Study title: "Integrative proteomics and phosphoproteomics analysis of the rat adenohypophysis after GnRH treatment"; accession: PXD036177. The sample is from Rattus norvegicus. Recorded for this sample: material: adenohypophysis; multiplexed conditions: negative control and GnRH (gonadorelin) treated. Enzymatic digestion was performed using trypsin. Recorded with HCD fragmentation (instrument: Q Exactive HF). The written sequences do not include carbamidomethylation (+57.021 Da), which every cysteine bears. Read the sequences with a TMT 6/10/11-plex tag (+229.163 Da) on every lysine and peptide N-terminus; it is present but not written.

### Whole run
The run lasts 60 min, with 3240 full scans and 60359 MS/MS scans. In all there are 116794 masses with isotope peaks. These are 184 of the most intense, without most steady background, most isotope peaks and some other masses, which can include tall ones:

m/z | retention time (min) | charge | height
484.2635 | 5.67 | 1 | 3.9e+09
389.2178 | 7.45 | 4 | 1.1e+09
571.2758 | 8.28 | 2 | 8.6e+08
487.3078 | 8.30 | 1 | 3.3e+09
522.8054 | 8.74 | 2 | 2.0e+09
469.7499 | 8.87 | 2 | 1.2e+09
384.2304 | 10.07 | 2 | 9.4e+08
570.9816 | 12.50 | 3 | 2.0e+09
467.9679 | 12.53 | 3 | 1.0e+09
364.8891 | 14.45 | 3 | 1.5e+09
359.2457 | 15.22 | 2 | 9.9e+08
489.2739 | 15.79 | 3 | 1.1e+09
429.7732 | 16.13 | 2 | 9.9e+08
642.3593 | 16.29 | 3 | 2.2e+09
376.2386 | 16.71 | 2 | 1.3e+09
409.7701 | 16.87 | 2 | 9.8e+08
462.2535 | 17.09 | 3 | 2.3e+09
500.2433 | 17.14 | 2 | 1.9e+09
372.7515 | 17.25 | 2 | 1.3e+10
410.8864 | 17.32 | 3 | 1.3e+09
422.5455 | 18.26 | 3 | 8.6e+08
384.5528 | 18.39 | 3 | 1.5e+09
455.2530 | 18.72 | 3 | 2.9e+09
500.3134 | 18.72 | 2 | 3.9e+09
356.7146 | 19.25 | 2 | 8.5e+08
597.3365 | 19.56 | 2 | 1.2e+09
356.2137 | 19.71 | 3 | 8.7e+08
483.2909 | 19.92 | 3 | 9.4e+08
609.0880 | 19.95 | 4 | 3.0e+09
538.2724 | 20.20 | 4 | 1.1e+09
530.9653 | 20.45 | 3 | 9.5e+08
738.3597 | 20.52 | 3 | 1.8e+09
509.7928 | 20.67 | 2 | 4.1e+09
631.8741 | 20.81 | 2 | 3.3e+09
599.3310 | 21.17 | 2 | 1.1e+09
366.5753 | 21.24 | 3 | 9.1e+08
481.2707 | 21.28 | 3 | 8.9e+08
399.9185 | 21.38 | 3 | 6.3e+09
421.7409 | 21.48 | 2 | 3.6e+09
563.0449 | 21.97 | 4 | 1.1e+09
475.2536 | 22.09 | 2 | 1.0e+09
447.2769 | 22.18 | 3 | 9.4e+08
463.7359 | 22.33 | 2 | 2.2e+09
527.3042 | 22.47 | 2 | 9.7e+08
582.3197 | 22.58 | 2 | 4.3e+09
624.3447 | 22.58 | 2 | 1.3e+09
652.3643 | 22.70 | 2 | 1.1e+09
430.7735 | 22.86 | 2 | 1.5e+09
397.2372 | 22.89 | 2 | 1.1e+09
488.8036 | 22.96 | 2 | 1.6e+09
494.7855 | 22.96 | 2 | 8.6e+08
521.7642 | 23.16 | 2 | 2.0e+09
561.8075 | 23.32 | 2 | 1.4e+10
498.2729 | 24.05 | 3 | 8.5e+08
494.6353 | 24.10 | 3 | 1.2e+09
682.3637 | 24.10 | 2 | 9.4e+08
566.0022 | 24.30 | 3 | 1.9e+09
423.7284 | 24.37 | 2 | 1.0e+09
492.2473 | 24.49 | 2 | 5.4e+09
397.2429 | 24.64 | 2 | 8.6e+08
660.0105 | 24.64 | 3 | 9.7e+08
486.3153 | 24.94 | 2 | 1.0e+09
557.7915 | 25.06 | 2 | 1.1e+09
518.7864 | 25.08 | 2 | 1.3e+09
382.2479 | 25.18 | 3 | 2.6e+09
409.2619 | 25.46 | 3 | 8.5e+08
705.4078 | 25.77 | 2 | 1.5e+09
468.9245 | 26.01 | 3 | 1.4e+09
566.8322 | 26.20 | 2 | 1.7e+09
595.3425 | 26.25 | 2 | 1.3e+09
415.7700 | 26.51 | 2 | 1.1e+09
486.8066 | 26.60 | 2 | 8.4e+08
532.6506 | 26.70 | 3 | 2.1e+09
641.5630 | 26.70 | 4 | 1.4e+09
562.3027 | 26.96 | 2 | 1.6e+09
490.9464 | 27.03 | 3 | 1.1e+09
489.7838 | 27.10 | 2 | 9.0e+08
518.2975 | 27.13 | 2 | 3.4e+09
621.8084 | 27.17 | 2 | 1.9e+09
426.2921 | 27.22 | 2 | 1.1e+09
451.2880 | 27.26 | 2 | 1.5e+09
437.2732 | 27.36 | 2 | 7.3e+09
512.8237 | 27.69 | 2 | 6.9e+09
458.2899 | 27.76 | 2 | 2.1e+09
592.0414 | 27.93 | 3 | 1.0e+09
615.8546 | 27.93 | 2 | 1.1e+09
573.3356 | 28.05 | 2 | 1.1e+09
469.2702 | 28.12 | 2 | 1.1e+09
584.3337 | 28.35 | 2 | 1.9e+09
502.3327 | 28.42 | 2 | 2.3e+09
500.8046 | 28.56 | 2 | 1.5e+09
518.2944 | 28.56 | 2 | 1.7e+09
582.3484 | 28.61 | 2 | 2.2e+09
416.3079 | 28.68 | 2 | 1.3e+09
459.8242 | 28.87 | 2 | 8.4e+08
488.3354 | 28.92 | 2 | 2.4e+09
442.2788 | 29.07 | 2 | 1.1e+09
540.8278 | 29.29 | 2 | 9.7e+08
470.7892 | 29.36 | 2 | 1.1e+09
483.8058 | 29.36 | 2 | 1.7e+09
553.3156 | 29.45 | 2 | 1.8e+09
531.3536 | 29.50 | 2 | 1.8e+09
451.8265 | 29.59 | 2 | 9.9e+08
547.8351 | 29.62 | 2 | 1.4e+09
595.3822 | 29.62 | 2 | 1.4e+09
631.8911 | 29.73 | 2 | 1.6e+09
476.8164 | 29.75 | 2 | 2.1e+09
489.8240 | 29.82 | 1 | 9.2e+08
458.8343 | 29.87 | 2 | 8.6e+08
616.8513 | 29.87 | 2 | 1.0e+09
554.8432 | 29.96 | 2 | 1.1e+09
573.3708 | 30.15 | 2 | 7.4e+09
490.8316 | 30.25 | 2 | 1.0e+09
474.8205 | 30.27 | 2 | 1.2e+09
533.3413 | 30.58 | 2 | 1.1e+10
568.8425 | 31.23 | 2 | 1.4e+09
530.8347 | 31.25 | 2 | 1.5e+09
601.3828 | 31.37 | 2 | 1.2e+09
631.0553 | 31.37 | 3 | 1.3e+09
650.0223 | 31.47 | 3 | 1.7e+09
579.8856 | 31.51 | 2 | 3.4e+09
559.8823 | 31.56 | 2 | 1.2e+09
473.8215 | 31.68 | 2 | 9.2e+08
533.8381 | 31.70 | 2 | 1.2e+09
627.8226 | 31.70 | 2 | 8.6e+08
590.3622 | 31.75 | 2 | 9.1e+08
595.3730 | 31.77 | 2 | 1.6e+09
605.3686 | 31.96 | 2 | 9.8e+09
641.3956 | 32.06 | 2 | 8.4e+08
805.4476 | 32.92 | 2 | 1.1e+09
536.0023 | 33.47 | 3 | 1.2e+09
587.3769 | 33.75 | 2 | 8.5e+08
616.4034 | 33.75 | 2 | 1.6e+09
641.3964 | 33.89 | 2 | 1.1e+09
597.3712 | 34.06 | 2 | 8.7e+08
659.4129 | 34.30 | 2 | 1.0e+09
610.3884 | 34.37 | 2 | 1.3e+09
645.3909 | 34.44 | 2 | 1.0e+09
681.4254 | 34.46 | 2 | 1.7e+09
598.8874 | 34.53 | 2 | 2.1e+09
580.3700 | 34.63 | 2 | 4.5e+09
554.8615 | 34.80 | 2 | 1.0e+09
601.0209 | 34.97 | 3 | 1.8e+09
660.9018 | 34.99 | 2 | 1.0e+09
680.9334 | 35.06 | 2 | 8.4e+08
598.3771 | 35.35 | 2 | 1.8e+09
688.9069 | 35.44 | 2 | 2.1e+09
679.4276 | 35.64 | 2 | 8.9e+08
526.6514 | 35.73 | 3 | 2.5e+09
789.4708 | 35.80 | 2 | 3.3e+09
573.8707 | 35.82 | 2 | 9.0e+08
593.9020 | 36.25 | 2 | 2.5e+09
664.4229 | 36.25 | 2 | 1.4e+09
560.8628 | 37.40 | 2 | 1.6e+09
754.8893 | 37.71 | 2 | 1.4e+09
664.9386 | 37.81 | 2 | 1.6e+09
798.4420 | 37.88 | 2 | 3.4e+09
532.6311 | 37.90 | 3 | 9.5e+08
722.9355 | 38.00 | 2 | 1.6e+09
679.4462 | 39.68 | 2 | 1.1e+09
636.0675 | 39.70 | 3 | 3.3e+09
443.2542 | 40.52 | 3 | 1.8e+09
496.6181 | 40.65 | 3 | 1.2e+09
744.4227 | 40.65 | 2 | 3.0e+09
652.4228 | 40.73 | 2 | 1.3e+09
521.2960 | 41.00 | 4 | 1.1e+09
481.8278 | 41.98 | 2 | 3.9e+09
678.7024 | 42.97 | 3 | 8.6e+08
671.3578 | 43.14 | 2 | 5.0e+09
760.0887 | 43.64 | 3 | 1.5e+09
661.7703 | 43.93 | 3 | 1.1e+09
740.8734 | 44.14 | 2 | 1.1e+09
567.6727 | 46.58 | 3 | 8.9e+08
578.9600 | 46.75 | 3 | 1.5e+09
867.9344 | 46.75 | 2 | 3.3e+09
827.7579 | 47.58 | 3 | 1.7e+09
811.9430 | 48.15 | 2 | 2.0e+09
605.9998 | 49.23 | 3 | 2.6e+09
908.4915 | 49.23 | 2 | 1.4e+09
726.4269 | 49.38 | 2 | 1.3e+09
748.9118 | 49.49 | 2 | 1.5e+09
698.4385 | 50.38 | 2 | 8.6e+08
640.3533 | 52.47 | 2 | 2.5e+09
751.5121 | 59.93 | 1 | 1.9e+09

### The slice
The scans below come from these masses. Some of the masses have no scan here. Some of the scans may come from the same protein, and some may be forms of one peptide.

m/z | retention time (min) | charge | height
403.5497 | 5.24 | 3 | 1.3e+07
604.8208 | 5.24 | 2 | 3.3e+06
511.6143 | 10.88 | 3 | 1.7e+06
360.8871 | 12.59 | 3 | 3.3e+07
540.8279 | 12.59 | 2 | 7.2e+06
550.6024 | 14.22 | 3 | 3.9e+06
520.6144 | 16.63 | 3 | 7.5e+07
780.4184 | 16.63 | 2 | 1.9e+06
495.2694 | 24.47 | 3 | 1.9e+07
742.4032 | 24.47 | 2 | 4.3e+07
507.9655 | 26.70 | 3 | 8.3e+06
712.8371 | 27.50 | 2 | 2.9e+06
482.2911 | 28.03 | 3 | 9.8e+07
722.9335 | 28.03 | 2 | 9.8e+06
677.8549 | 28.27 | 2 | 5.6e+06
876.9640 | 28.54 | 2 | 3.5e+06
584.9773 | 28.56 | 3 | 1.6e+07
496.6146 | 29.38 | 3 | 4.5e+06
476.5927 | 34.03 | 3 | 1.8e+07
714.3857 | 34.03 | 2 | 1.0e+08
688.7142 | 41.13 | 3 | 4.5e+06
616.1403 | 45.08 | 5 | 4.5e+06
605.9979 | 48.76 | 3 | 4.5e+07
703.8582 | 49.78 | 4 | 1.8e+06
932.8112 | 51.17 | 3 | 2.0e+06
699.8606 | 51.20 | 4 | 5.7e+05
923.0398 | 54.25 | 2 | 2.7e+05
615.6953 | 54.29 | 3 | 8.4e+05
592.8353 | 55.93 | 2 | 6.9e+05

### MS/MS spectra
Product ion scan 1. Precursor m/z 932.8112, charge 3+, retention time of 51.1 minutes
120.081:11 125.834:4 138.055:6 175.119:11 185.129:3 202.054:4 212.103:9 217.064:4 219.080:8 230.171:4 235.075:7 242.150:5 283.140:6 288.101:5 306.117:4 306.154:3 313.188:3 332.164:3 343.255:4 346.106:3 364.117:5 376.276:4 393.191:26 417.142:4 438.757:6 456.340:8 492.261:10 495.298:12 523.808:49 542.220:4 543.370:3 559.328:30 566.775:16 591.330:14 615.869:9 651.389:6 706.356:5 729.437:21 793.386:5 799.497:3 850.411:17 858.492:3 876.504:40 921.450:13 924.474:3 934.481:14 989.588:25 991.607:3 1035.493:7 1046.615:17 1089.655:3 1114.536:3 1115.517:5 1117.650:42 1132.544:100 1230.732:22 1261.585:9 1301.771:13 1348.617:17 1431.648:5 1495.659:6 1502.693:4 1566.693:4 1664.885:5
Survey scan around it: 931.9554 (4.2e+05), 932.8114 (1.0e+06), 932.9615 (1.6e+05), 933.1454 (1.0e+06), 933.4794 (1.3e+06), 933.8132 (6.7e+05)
Putative peptide: LISGEFIGALAM(ox)SEPNAGSDVVSMR
Conf.: 99%
Peak identities: immonium F (120.081), y1 (175.119), int. AL (185.129), int. PN (212.103), int. M(ox)S-H2O (217.064), int. AM(ox) (219.080), cleaved tag (230.171), int. M(ox)S (235.075), int. IGA (242.150), int. PNA (283.140), int. GALA (313.188), int. LAM(ox) (332.164), b1 (343.255), int. M(ox)SE-H2O (346.106), int. M(ox)SE (364.117), y3 (393.191), b2 (456.340), y4 (492.261), int. PNAGSD (542.220), b3 (543.370), y11++ (566.775), y5 (591.330), y6 (706.356), b5 (729.437), y7 (793.386), y8 (850.411), b6-H2O (858.492), b6 (876.504), y9 (921.450), b7 (989.588), y10 (1035.493), b8 (1046.615), a9 (1089.655), y11-H2O (1114.536), y11-NH3 (1115.517), b9 (1117.650), y11 (1132.544), b10 (1230.732), y12 (1261.585), b11 (1301.771), y13 (1348.617), y14-CH4SO (1431.648), y14 (1495.659), y15-CH4SO (1502.693), y15 (1566.693), b14 (1664.885)

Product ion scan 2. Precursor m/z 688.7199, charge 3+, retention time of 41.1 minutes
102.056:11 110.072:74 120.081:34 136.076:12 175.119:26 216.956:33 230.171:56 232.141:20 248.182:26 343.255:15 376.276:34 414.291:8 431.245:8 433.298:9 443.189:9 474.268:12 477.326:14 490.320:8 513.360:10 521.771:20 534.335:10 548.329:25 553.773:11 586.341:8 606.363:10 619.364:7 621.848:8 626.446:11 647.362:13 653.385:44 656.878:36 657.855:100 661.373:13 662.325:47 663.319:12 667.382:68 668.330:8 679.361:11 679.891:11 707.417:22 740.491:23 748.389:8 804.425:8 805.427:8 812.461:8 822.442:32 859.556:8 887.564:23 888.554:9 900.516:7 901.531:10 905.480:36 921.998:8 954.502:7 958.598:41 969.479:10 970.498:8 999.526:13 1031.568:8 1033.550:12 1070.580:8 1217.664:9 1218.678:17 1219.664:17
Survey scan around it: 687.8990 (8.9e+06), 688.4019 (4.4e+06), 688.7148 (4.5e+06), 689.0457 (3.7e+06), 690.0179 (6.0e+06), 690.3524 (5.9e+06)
Putative peptide: ALVLGGFAHM(ox)DTETK
Conf.: 90%
Peak identities: immonium E (102.056), immonium H (110.072), immonium F (120.081), cleaved tag (230.171), y1 (376.276), b2 (414.291), y2 (477.326), b3 (513.360), y7-CH4SO++ (521.771), b9++ (548.329), y7++ (553.773), y3 (606.363), b10++ (621.848), b4 (626.446), precursor-CH4SO+++ (667.382), b11++ (679.361), y4 (707.417), b6 (740.491), y5-H2O (804.425), y5-NH3 (805.427), y5 (822.442), b7 (887.564), y6-CH4SO (905.480), b8 (958.598), y6 (969.479)

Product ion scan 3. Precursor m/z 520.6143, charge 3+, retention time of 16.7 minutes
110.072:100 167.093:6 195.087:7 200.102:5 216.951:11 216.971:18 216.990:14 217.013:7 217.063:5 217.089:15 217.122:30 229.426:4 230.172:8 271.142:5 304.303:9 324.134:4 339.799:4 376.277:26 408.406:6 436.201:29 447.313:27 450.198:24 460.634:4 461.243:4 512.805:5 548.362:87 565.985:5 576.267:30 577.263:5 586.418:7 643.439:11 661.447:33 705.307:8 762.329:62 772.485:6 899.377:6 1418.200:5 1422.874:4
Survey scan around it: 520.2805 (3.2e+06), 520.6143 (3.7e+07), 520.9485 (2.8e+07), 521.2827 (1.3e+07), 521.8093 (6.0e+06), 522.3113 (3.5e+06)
Putative peptide: ACDEGHITAK
Conf.: 99%
Peak identities: immonium H (110.072), int. GH-CO (167.093), int. GH (195.087), cleaved tag (230.172), int. EGH (324.134), y1 (376.277), y2 (447.313), b6++ (450.198), b2 (461.243), y3 (548.362), b3 (576.267), y4-H2O (643.439), y4 (661.447), b4 (705.307), b5 (762.329)

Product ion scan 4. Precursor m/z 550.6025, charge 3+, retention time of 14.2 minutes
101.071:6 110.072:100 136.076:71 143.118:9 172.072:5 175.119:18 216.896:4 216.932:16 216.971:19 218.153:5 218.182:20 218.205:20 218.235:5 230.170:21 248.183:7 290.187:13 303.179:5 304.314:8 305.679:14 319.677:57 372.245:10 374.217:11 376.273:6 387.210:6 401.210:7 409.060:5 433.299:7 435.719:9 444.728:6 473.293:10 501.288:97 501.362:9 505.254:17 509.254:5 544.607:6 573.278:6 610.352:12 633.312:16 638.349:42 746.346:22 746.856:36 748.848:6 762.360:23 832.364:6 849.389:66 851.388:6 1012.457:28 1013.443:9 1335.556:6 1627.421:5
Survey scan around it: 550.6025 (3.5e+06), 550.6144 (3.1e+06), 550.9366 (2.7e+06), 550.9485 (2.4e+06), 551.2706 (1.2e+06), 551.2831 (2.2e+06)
Putative peptide: AAEHYSEQMAQR
Conf.: 99%
Peak identities: immonium Q (101.071), immonium H (110.072), immonium Y (136.076), y1 (175.119), cleaved tag (230.170), y2 (303.179), b4++ (319.677), b2 (372.245), y3 (374.217), b5++ (401.210), b6-H2O++ (435.719), b6++ (444.728), a3 (473.293), b3 (501.288), y4 (505.254), b7++ (509.254), precursor-H2O+++ (544.607), b8++ (573.278), a4 (610.352), y5 (633.312), b4 (638.349), y6 (762.360), y7-NH3 (832.364), y7 (849.389), y8 (1012.457)

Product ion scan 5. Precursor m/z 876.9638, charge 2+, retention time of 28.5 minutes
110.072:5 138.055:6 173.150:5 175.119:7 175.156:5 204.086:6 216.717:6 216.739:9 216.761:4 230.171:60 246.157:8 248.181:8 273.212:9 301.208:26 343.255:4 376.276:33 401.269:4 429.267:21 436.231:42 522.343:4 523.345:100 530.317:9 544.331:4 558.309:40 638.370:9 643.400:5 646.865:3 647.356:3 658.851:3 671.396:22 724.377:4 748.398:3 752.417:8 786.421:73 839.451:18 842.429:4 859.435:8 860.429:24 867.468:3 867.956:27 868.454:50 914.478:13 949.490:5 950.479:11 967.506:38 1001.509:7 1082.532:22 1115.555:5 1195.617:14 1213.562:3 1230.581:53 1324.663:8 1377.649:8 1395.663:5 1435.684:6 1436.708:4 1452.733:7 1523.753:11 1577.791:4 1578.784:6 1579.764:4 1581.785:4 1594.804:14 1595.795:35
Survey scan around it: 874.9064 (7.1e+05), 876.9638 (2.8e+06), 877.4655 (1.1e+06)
Putative peptide: AQEIDQSNDFK
Conf.: 99%
Peak identities: cleaved tag (230.171), a1 (273.212), b1 (301.208), y1 (376.276), a2 (401.269), b2 (429.267), y2 (523.345), a3 (530.317), b3 (558.309), y3 (638.370), a4 (643.400), b4 (671.396), y4 (752.417), b5 (786.421), y5 (839.451), precursor-H2O++ (867.956), precursor-NH3++ (868.454), b6 (914.478), y6-H2O (949.490), y6-NH3 (950.479), y6 (967.506), b7 (1001.509), y7 (1082.532), b8 (1115.555), y8 (1195.617), b9-NH3 (1213.562), b9 (1230.581), y9 (1324.663), b10 (1377.649), y10-NH3 (1435.684)

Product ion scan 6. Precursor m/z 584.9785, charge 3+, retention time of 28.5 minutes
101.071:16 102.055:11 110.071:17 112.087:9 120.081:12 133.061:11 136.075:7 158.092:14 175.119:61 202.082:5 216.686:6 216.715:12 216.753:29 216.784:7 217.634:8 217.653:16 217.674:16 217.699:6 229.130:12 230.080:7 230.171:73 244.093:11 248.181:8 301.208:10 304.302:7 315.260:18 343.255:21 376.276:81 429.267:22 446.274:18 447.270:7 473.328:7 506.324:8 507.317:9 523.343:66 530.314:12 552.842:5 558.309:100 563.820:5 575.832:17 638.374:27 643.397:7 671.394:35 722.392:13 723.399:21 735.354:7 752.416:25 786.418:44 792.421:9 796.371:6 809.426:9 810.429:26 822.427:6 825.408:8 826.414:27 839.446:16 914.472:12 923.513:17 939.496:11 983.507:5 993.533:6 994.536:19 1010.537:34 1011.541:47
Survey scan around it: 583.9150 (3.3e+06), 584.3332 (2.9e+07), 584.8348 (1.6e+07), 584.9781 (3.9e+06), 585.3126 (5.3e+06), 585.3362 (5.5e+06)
The same neutral mass as scan 5, at another charge and at about the same time. Shared peaks include that scan's b4, b5, b6, y1, y2, y3, y4 and y5.
Putative peptide: AQEIDQSNDFK
Conf.: 99%
Peak identities: immonium Q (101.071), immonium E (102.055), immonium F (120.081), cleaved tag (230.171), b1 (301.208), y1 (376.276), b2 (429.267), y2-NH3 (506.324), y2 (523.343), a3 (530.314), b3 (558.309), y3 (638.374), a4 (643.397), b4 (671.394), y4 (752.416), b5 (786.418), y5-NH3 (822.427), y5 (839.446), b6 (914.472), b7-H2O (983.507)

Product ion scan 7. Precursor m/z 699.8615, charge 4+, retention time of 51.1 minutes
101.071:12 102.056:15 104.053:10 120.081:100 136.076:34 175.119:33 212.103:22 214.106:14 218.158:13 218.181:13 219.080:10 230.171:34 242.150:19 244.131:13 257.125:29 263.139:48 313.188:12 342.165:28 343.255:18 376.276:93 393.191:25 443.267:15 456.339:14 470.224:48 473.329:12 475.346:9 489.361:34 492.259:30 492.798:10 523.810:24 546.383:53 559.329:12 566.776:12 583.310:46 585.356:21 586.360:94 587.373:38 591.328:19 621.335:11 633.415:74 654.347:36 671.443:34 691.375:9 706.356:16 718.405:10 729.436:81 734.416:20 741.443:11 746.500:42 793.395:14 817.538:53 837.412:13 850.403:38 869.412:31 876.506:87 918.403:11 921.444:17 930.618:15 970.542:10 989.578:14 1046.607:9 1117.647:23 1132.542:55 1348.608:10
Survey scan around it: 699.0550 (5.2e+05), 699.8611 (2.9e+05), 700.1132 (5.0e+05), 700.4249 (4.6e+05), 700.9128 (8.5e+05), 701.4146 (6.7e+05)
The same neutral mass as scan 1, at another charge and at about the same time. The peaks in common include that scan's y5, y6, y7, y8, y9, y11, y11++ and y13.
Putative peptide: LISGEFIGALAM(ox)SEPNAGSDVVSMR
Conf.: 99%
Peak identities: immonium E (102.056), immonium M (104.053), immonium F (120.081), y1 (175.119), cleaved tag (230.171), int. IGA (242.150), int. GALA (313.188), b1 (343.255), y3 (393.191), b2 (456.339), y4 (492.259), y11++ (566.776), y5 (591.328), y6 (706.356), b5 (729.436), y7 (793.395), y8 (850.403), b6 (876.506), y9 (921.444), b7 (989.578), b8 (1046.607), b9 (1117.647), y11 (1132.542), y13 (1348.608)

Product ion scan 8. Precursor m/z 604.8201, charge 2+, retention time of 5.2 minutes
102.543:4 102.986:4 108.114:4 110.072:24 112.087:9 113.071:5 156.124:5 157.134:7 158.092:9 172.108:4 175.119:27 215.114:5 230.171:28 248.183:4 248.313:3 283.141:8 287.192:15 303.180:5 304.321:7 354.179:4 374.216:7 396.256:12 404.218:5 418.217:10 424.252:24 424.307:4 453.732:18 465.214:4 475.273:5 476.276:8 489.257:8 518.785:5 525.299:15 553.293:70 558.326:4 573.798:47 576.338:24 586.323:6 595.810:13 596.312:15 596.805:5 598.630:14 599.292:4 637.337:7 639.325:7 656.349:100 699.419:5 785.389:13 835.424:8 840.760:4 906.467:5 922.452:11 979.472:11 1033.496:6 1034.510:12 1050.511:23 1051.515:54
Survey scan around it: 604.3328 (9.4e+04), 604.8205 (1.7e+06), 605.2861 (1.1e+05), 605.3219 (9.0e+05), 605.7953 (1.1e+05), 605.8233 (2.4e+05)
Putative peptide: GHEPGQAAGR
Conf.: 99%
Peak identities: immonium H (110.072), immonium R-NH3 (112.087), y1-NH3 (158.092), y1 (175.119), y2-NH3 (215.114), cleaved tag (230.171), int. PGQ (283.141), b1 (287.192), y3 (303.180), int. PGQA (354.179), y4 (374.216), a2 (396.256), b6++ (418.217), b2 (424.252), b7++ (453.732), b8++ (489.257), a3 (525.299), b3 (553.293), precursor-H2O++ (595.810), precursor-NH3++ (596.312), y7-NH3 (639.325), y7 (656.349), y8 (785.389), b6 (835.424), b7 (906.467), y9 (922.452), b9 (1034.510)

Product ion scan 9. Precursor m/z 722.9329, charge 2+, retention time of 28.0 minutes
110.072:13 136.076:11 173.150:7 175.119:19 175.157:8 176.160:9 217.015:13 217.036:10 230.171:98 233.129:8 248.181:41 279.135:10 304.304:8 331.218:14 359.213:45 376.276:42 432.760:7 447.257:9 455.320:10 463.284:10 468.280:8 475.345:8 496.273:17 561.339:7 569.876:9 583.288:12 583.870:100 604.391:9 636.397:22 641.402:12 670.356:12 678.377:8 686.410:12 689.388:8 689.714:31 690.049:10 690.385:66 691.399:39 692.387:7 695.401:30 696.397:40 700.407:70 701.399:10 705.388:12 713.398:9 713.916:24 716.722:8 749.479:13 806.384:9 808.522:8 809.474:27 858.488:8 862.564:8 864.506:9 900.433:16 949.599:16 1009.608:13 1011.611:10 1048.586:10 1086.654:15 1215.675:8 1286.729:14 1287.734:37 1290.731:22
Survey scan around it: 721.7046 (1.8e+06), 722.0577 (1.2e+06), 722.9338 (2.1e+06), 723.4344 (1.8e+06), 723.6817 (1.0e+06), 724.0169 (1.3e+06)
Putative peptide: EHSLIKPY
Conf.: 99%
Peak identities: immonium H (110.072), immonium Y (136.076), cleaved tag (230.171), y2 (279.135), a1 (331.218), b1 (359.213), a2 (468.280), b2 (496.273), b6++ (583.870), y3 (636.397), b4-H2O (678.377), b4 (696.397), y4 (749.479), b5 (809.474), y5 (862.564), y6 (949.599), y7 (1086.654)

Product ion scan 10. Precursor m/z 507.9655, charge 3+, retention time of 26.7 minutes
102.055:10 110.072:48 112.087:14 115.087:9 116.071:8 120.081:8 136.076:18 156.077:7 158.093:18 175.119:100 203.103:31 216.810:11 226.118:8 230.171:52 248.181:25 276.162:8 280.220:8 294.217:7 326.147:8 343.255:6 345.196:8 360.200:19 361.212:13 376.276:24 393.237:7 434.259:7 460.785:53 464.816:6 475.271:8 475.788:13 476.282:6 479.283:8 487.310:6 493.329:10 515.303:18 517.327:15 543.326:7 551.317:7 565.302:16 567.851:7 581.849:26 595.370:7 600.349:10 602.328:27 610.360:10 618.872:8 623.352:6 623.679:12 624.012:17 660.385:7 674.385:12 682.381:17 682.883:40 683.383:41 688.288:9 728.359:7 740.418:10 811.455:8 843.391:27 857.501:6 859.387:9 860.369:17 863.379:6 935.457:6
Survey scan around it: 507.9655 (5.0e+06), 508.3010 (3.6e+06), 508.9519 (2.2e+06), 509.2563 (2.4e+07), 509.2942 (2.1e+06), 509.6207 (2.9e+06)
Putative peptide: KFADLEGQR
Conf.: 99%
Peak identities: immonium E (102.055), immonium R-NH3 (112.087), immonium F (120.081), y1-NH3 (158.093), y1 (175.119), cleaved tag (230.171), b1++ (294.217), y3 (360.200), b4++ (460.785), b5++ (517.327), b6++ (581.849), y5 (602.328), b7++ (610.360), b8++ (674.385), y8 (935.457)

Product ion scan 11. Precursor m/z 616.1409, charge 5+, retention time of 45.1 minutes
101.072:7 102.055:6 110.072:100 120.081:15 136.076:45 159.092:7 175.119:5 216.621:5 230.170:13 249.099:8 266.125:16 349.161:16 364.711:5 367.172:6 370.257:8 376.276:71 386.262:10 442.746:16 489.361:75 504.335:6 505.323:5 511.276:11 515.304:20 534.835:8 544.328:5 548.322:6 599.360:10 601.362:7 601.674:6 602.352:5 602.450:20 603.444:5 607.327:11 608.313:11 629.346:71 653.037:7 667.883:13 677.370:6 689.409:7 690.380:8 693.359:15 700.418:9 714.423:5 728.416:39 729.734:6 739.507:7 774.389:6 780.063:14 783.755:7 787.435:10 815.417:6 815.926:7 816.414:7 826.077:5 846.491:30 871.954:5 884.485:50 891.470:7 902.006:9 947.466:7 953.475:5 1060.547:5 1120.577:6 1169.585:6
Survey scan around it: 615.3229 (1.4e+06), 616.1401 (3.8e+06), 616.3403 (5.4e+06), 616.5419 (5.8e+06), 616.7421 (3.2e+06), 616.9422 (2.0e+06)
Putative peptide: GVENVYTQHQPFLHETLDHLIK
Conf.: 99%
Peak identities: immonium Q (101.072), immonium E (102.055), immonium H (110.072), immonium F (120.081), immonium Y (136.076), cleaved tag (230.170), int. QH (266.125), int. TQH-H2O (349.161), int. TQH (367.172), y4++ (370.257), y1 (376.276), b2 (386.262), y2 (489.361), b3 (515.304), y7++ (534.835), y8++ (599.360), y3 (602.450), b4 (629.346), y14+++ (653.037), y9++ (667.883), b10++ (693.359), a5 (700.418), b5 (728.416), y4 (739.507), b18+++ (780.063), y17+++ (783.755), b12++ (815.417), b12++ 13C (815.926), y12++ (846.491), b13++ (871.954), b6 (891.470), y13-NH3++ (902.006), b8 (1120.577), b18++ (1169.585)

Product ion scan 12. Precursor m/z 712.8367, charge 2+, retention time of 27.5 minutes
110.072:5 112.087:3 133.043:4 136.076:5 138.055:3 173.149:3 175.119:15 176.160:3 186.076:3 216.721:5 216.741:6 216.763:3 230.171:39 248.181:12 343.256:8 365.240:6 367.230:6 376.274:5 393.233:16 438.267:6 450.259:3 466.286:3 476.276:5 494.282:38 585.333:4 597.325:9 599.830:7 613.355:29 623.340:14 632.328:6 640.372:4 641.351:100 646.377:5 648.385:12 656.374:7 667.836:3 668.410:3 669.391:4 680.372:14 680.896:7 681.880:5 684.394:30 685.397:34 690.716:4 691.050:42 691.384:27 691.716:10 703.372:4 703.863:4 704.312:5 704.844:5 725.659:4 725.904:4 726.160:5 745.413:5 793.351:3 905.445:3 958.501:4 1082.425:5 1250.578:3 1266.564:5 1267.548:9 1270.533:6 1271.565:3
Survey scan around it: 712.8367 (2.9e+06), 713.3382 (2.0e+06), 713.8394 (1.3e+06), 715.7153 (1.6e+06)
Putative peptide: LCELCCANR
Conf.: 90%
Peak identities: immonium R-NH3 (112.087), immonium C(cam) (133.043), y1 (175.119), cleaved tag (230.171), b1 (343.256), b3 (632.328), b4 (745.413), y6 (793.351), b5 (905.445), y8 (1082.425)

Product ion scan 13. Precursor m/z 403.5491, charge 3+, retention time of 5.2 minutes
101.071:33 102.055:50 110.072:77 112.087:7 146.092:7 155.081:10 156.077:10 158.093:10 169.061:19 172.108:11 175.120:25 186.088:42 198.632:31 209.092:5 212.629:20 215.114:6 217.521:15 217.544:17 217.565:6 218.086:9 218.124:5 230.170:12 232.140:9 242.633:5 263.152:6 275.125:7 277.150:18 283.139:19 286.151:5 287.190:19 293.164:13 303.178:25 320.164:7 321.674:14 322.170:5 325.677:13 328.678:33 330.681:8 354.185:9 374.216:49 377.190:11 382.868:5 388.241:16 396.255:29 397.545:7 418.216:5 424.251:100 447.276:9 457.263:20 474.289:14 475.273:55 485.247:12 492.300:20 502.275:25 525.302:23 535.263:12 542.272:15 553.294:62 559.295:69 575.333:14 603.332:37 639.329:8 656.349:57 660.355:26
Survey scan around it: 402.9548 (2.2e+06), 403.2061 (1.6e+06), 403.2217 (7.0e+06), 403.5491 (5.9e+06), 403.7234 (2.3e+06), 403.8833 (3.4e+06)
The same neutral mass as scan 8, in a different charge state and at about the same time. Recurring here: that scan's b1, b2, b3, b6++, y1, y3, y4 and y7.
Putative peptide: GHEPGQAAGR
Conf.: 99%
Peak identities: immonium Q (101.071), immonium E (102.055), immonium H (110.072), immonium R-NH3 (112.087), int. PG (155.081), y1-NH3 (158.093), y1 (175.120), int. GQ (186.088), b2++ (212.629), y2-NH3 (215.114), cleaved tag (230.170), y2 (232.140), b3++ (277.150), int. PGQ (283.139), y3-NH3 (286.151), b1 (287.190), y3 (303.178), y7-NH3++ (320.164), b4++ (325.677), y7++ (328.678), b5++ (354.185), y4 (374.216), a2 (396.255), precursor-H2O+++ (397.545), b6++ (418.216), b2 (424.251), y5-NH3 (485.247), y5 (502.275), a3 (525.302), y6-NH3 (542.272), b3 (553.294), y6 (559.295), y7 (656.349)

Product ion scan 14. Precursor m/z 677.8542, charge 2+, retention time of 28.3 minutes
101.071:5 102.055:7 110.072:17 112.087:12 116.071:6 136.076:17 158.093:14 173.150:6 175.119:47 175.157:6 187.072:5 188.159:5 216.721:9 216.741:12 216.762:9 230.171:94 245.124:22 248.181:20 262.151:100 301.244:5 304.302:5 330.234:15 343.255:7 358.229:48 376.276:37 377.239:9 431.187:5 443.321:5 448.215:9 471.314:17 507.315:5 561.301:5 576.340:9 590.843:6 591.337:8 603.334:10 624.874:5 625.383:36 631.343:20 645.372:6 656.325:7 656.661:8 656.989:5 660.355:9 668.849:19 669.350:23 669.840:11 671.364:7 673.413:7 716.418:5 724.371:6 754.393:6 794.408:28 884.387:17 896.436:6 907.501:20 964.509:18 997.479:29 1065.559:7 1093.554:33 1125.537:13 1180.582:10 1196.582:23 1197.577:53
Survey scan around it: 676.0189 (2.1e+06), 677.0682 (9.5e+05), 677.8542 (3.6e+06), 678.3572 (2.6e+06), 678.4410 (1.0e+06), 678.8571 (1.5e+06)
Putative peptide: QICYLGESR
Conf.: 99%
Peak identities: immonium Q (101.071), immonium E (102.055), immonium R-NH3 (112.087), immonium Y (136.076), y1-NH3 (158.093), y1 (175.119), int. GE (187.072), cleaved tag (230.171), y2-NH3 (245.124), y2 (262.151), a1 (330.234), b1 (358.229), y4-NH3 (431.187), a2 (443.321), y4 (448.215), b2 (471.314), y5 (561.301), b3 (631.343), precursor-H2O++ (668.849), precursor-H2O++ 13C (669.350), y6 (724.371), b4 (794.408), y7 (884.387), b5 (907.501), b6 (964.509), y8 (997.479), a7 (1065.559), b7 (1093.554), b8 (1180.582)

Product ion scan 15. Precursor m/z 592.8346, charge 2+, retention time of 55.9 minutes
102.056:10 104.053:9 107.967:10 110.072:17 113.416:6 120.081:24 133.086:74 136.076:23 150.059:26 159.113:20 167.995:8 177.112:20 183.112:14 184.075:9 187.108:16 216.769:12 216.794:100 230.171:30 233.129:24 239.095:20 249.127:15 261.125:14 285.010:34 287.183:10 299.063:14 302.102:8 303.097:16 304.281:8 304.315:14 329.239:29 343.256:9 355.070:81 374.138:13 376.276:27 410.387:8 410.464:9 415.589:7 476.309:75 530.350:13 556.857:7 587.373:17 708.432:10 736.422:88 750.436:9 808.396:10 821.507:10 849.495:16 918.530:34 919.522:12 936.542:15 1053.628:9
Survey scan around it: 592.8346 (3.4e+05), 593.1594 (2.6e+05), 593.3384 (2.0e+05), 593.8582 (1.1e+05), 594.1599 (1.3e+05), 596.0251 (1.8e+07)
Putative peptide: VFPYISVM
Conf.: 99%
Peak identities: immonium M (104.053), immonium F (120.081), immonium Y (136.076), y1 (150.059), cleaved tag (230.171), y2 (249.127), b1 (329.239), b2 (476.309), a4 (708.432), b4 (736.422), b6-H2O (918.530), b6 (936.542)

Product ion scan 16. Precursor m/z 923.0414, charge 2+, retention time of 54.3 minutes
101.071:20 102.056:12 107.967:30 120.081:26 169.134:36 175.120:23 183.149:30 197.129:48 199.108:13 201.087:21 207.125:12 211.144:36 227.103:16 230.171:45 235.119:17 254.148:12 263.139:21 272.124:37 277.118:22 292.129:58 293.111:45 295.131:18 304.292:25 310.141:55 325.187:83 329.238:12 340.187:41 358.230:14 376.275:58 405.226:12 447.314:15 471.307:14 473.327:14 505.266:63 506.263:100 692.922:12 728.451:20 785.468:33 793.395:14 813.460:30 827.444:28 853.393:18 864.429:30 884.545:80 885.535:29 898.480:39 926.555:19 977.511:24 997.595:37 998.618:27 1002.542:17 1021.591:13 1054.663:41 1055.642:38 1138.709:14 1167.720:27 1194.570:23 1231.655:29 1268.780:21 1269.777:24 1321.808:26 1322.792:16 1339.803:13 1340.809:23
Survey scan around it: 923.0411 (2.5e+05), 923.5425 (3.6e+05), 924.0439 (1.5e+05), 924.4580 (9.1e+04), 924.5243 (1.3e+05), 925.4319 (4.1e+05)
Putative peptide: QLGSLGVLGITAPVQY
Conf.: 99%
Peak identities: immonium Q (101.071), cleaved tag (230.171), y2-H2O (292.129), y2-NH3 (293.111), y2 (310.141), int. PVQ (325.187), b1 (358.230), b2 (471.307), y4 (506.263), b5 (728.451), b6 (785.468), b7 (884.545), b9 (1054.663), b10 (1167.720), b11 (1268.780), b11 13C (1269.777), b12-H2O (1321.808), b12-NH3 (1322.792), b12 (1339.803)

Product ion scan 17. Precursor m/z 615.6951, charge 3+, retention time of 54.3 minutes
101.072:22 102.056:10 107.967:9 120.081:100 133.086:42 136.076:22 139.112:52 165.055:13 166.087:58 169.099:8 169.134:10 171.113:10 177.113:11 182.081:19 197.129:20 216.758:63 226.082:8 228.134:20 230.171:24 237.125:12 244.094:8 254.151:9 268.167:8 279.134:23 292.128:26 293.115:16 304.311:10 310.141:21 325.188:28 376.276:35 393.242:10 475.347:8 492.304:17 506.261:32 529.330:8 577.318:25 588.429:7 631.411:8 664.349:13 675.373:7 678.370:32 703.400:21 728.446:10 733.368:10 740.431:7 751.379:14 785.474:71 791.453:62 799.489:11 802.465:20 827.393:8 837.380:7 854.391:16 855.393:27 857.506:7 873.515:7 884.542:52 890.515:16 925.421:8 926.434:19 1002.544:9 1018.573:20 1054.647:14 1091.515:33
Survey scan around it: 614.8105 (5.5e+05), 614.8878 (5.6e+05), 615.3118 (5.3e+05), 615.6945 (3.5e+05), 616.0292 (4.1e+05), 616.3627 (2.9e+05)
Same neutral mass as scan 16, at another charge and at about the same time. Recurring here: that scan's b5, b6, b7, b9, y2 and y4.
Putative peptide: QLGSLGVLGITAPVQY
Conf.: 90%
Peak identities: immonium Q (101.072), immonium Y (136.076), y1 (182.081), cleaved tag (230.171), y2-H2O (292.128), y2-NH3 (293.115), y2 (310.141), y4 (506.261), b5 (728.446), b6 (785.474), b7 (884.542), b9 (1054.647)

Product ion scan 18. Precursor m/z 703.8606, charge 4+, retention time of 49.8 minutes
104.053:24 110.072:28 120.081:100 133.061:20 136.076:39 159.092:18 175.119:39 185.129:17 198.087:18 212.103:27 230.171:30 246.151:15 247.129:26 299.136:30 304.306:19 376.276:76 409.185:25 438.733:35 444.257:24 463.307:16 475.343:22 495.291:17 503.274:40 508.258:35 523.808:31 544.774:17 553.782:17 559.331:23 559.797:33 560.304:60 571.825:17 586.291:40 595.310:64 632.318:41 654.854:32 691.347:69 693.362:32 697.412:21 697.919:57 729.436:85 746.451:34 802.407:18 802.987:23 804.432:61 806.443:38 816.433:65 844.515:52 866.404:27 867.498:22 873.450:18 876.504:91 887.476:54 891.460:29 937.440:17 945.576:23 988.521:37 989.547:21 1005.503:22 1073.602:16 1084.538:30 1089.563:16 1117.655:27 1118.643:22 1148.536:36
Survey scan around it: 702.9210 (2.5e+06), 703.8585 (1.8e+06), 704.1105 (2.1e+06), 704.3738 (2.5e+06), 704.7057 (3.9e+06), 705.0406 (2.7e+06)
Compared with scan 7, this peptide measures about 16.00 Da heavier. The peaks in common include that scan's b5, b6, b9 and y1. Moved by the same mass: that scan's y3 to 409.185, y4 to 508.258, y8 to 866.404, y9 to 937.440, y11 to 1148.536.
Putative peptide: LISGEFIGALAM(ox)SEPNAGSDVVSM(ox)R
Conf.: 90%
Peak identities: immonium M (104.053), immonium F (120.081), y1 (175.119), cleaved tag (230.171), y3 (409.185), y4-CH4SO (444.257), y4 (508.258), b5 (729.436), y8-CH4SO (802.407), y8 (866.404), y9-CH4SO (873.450), b6 (876.504), y9 (937.440), y11-CH4SO (1084.538), b9 (1117.655), y11 (1148.536)

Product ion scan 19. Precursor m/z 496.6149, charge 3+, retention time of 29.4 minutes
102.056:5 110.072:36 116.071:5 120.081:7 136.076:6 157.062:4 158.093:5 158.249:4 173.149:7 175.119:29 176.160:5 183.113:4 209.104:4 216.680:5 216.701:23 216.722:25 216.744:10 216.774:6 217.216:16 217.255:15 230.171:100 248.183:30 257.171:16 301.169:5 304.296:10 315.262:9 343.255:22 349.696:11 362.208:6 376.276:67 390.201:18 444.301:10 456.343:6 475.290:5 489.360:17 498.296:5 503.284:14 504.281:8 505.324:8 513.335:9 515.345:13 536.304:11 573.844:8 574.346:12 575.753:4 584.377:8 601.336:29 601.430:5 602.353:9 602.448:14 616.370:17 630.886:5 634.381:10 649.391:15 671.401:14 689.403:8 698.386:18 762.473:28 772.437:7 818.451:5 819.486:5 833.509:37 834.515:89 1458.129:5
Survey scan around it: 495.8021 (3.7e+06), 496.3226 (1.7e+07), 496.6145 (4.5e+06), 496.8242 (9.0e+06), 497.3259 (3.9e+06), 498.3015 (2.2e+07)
Putative peptide: LTASSTPPTLDR
Conf.: 99%
Peak identities: y1-NH3 (158.093), y1 (175.119), cleaved tag (230.171), y5++ (301.169), a1 (315.262), b1 (343.255), y6++ (349.696), b2 (444.301), y4 (504.281), b3 (515.345), y5 (601.336), b5-H2O (671.401), b5 (689.403), y6 (698.386), b6-H2O (772.437)

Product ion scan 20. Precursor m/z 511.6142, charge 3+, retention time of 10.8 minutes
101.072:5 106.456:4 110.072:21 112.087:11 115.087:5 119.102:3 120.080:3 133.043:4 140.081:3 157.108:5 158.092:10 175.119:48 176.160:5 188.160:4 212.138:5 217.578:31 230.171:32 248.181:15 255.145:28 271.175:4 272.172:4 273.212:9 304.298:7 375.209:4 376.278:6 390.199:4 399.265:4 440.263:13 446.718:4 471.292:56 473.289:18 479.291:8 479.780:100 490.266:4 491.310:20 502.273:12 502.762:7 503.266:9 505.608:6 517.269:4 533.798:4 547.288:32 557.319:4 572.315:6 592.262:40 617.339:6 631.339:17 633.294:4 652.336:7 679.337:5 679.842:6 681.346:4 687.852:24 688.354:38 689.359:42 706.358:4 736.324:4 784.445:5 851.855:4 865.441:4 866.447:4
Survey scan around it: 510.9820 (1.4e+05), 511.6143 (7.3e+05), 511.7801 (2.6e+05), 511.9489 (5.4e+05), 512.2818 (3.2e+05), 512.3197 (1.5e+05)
Putative peptide: CSDGSKPAPR
Conf.: 99%
Peak identities: immonium R-NH3 (112.087), immonium C(cam) (133.043), y1-H2O (157.108), y1-NH3 (158.092), y1 (175.119), cleaved tag (230.171), y2-NH3 (255.145), y2 (272.172), b1 (390.199), y5++ (399.265), y4 (440.263), y7++ (471.292), precursor-H2O+++ (505.608), b6++ (547.288), y9++ (572.315), b3 (592.262), b8++ (631.339), b5 (736.324)

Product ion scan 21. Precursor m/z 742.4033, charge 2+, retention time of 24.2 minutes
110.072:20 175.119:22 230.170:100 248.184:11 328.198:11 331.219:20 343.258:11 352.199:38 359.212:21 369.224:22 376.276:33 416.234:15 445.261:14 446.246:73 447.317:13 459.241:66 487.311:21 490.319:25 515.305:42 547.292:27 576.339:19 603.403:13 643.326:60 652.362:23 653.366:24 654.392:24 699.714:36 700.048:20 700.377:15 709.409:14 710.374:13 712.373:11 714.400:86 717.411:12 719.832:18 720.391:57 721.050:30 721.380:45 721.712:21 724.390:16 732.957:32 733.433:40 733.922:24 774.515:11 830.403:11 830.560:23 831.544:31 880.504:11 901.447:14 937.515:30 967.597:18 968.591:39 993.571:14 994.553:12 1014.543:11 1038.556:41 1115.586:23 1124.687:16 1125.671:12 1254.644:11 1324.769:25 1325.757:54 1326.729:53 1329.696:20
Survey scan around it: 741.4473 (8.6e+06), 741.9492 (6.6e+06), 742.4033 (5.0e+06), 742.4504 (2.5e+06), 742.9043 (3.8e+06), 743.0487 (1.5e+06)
Putative peptide: TDTPGEAITPPR
Conf.: 99%
Peak identities: y1 (175.119), cleaved tag (230.170), b1 (331.219), y3-NH3 (352.199), y3 (369.224), b2 (446.246), b3 (547.292), y6 (654.392), b6 (830.403), b7 (901.447), y9 (937.515), b8 (1014.543), y10 (1038.556), b9 (1115.586)

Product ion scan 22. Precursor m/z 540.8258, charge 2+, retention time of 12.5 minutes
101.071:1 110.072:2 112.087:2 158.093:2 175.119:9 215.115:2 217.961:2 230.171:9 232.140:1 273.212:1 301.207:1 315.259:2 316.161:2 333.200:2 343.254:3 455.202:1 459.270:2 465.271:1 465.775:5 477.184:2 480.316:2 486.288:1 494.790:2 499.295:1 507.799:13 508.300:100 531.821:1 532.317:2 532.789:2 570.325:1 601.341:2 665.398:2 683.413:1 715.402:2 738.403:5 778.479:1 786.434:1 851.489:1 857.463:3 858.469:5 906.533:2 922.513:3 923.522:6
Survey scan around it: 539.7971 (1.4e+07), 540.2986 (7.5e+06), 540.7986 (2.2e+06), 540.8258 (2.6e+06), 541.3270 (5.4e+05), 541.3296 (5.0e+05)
Putative peptide: LHGQLQR
Conf.: 90%
Peak identities: immonium Q (101.071), immonium H (110.072), immonium R-NH3 (112.087), y1-NH3 (158.093), y1 (175.119), cleaved tag (230.171), a1 (315.259), b4++ (333.200), b1 (343.254), b2 (480.316), precursor-H2O++ (531.821), precursor-NH3++ (532.317), y5 (601.341), b4 (665.398), y6 (738.403), b5 (778.479), b6 (906.533)

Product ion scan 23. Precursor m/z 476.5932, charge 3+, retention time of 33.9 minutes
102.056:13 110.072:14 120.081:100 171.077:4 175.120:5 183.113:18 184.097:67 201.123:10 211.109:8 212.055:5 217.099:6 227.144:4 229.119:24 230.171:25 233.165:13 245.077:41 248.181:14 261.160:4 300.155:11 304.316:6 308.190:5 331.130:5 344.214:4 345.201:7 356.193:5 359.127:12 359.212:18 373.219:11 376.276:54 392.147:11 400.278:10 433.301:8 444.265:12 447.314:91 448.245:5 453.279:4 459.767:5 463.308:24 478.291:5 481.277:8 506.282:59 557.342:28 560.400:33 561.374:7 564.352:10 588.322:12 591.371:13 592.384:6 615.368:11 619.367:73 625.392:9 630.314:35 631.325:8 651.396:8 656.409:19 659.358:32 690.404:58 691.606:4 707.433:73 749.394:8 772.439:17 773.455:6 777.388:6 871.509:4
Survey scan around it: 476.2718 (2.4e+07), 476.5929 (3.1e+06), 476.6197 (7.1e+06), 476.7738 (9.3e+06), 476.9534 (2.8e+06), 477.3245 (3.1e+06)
Putative peptide: DMPGFSTSK
Conf.: 98%
Peak identities: immonium F (120.081), cleaved tag (230.171), b1 (345.201), y1 (376.276), a2 (448.245), y2 (463.308), y3 (564.352), b4 (630.314), y4 (651.396), b5 (777.388)
Likely interfering peptide: ETQALVLAPTR, charge 3, m/z 476.62; its peaks: y1 (175.120), y3 (373.219), y5 (557.342), b3 (588.322), y6 (656.409), b4 (659.358), b5 (772.439), b6 (871.509)

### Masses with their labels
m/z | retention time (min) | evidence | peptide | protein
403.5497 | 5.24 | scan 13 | GHEPGQAAGR | Xpo4
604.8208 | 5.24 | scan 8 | GHEPGQAAGR | Xpo4
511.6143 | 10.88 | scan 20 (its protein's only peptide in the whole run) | CSDGSKPAPR | Pla2g12a (rests on one peptide)
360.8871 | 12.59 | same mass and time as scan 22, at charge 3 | LHGQLQR | Xpo4
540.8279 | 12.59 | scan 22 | LHGQLQR | Xpo4
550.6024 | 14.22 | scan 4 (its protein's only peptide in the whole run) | AAEHYSEQMAQR | Gbp7 (rests on one peptide)
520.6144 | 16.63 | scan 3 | ACDEGHITAK | Ivd
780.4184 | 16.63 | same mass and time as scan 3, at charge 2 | ACDEGHITAK | Ivd
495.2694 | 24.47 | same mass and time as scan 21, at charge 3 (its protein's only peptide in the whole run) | TDTPGEAITPPR | Mesd (rests on one peptide)
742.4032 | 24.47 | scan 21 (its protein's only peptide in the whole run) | TDTPGEAITPPR | Mesd (rests on one peptide)
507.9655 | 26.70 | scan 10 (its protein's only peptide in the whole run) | KFADLEGQR | Caly (rests on one peptide)
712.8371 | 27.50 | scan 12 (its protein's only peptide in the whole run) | LCELCCANR | Adck1 (rests on one peptide)
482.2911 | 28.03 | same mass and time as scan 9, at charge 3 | EHSLIKPY | Lman2
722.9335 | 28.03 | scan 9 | EHSLIKPY | Lman2
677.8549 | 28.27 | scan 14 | QICYLGESR | Xpo4
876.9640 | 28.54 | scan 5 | AQEIDQSNDFK | Ivd
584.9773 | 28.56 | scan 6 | AQEIDQSNDFK | Ivd
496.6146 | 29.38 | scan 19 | LTASSTPPTLDR | Xpo4
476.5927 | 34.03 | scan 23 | DMPGFSTSK | Ivd
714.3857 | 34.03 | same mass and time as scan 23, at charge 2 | DMPGFSTSK | Ivd
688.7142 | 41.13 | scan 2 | ALVLGGFAHM(ox)DTETK | Xpo4
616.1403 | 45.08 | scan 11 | GVENVYTQHQPFLHETLDHLIK | Vps45
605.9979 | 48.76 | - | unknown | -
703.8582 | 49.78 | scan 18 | LISGEFIGALAM(ox)SEPNAGSDVVSM(ox)R | Ivd
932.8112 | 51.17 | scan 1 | LISGEFIGALAM(ox)SEPNAGSDVVSMR | Ivd
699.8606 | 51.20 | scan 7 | LISGEFIGALAM(ox)SEPNAGSDVVSMR | Ivd
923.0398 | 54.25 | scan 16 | QLGSLGVLGITAPVQY | Ivd
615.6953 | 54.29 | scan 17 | QLGSLGVLGITAPVQY | Ivd
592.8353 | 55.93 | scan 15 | VFPYISVM | Lman2

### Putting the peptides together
- Scans 1, 3, 5, 6, 7, 16, 17, 18 and 23: 5 peptides of Isovaleryl-CoA dehydrogenase, mitochondrial (Ivd, P12007). These scans cover residues 66-76, 84-99, 154-178, 231-239 and 347-356 of its 424 residues.
- Scans 2, 8, 13, 14, 19 and 22: 5 peptides of Exportin-4 (Xpo4, A0ABK0LER7). These scans cover residues 632-638, 879-893, 991-999, 1063-1072 and 1241-1252 of its 1276 residues.
- Scans 9 and 15: 2 peptides of Lman2 protein (Lman2, B0BNG3). These scans cover residues 59-66 and 175-182 of its 358 residues.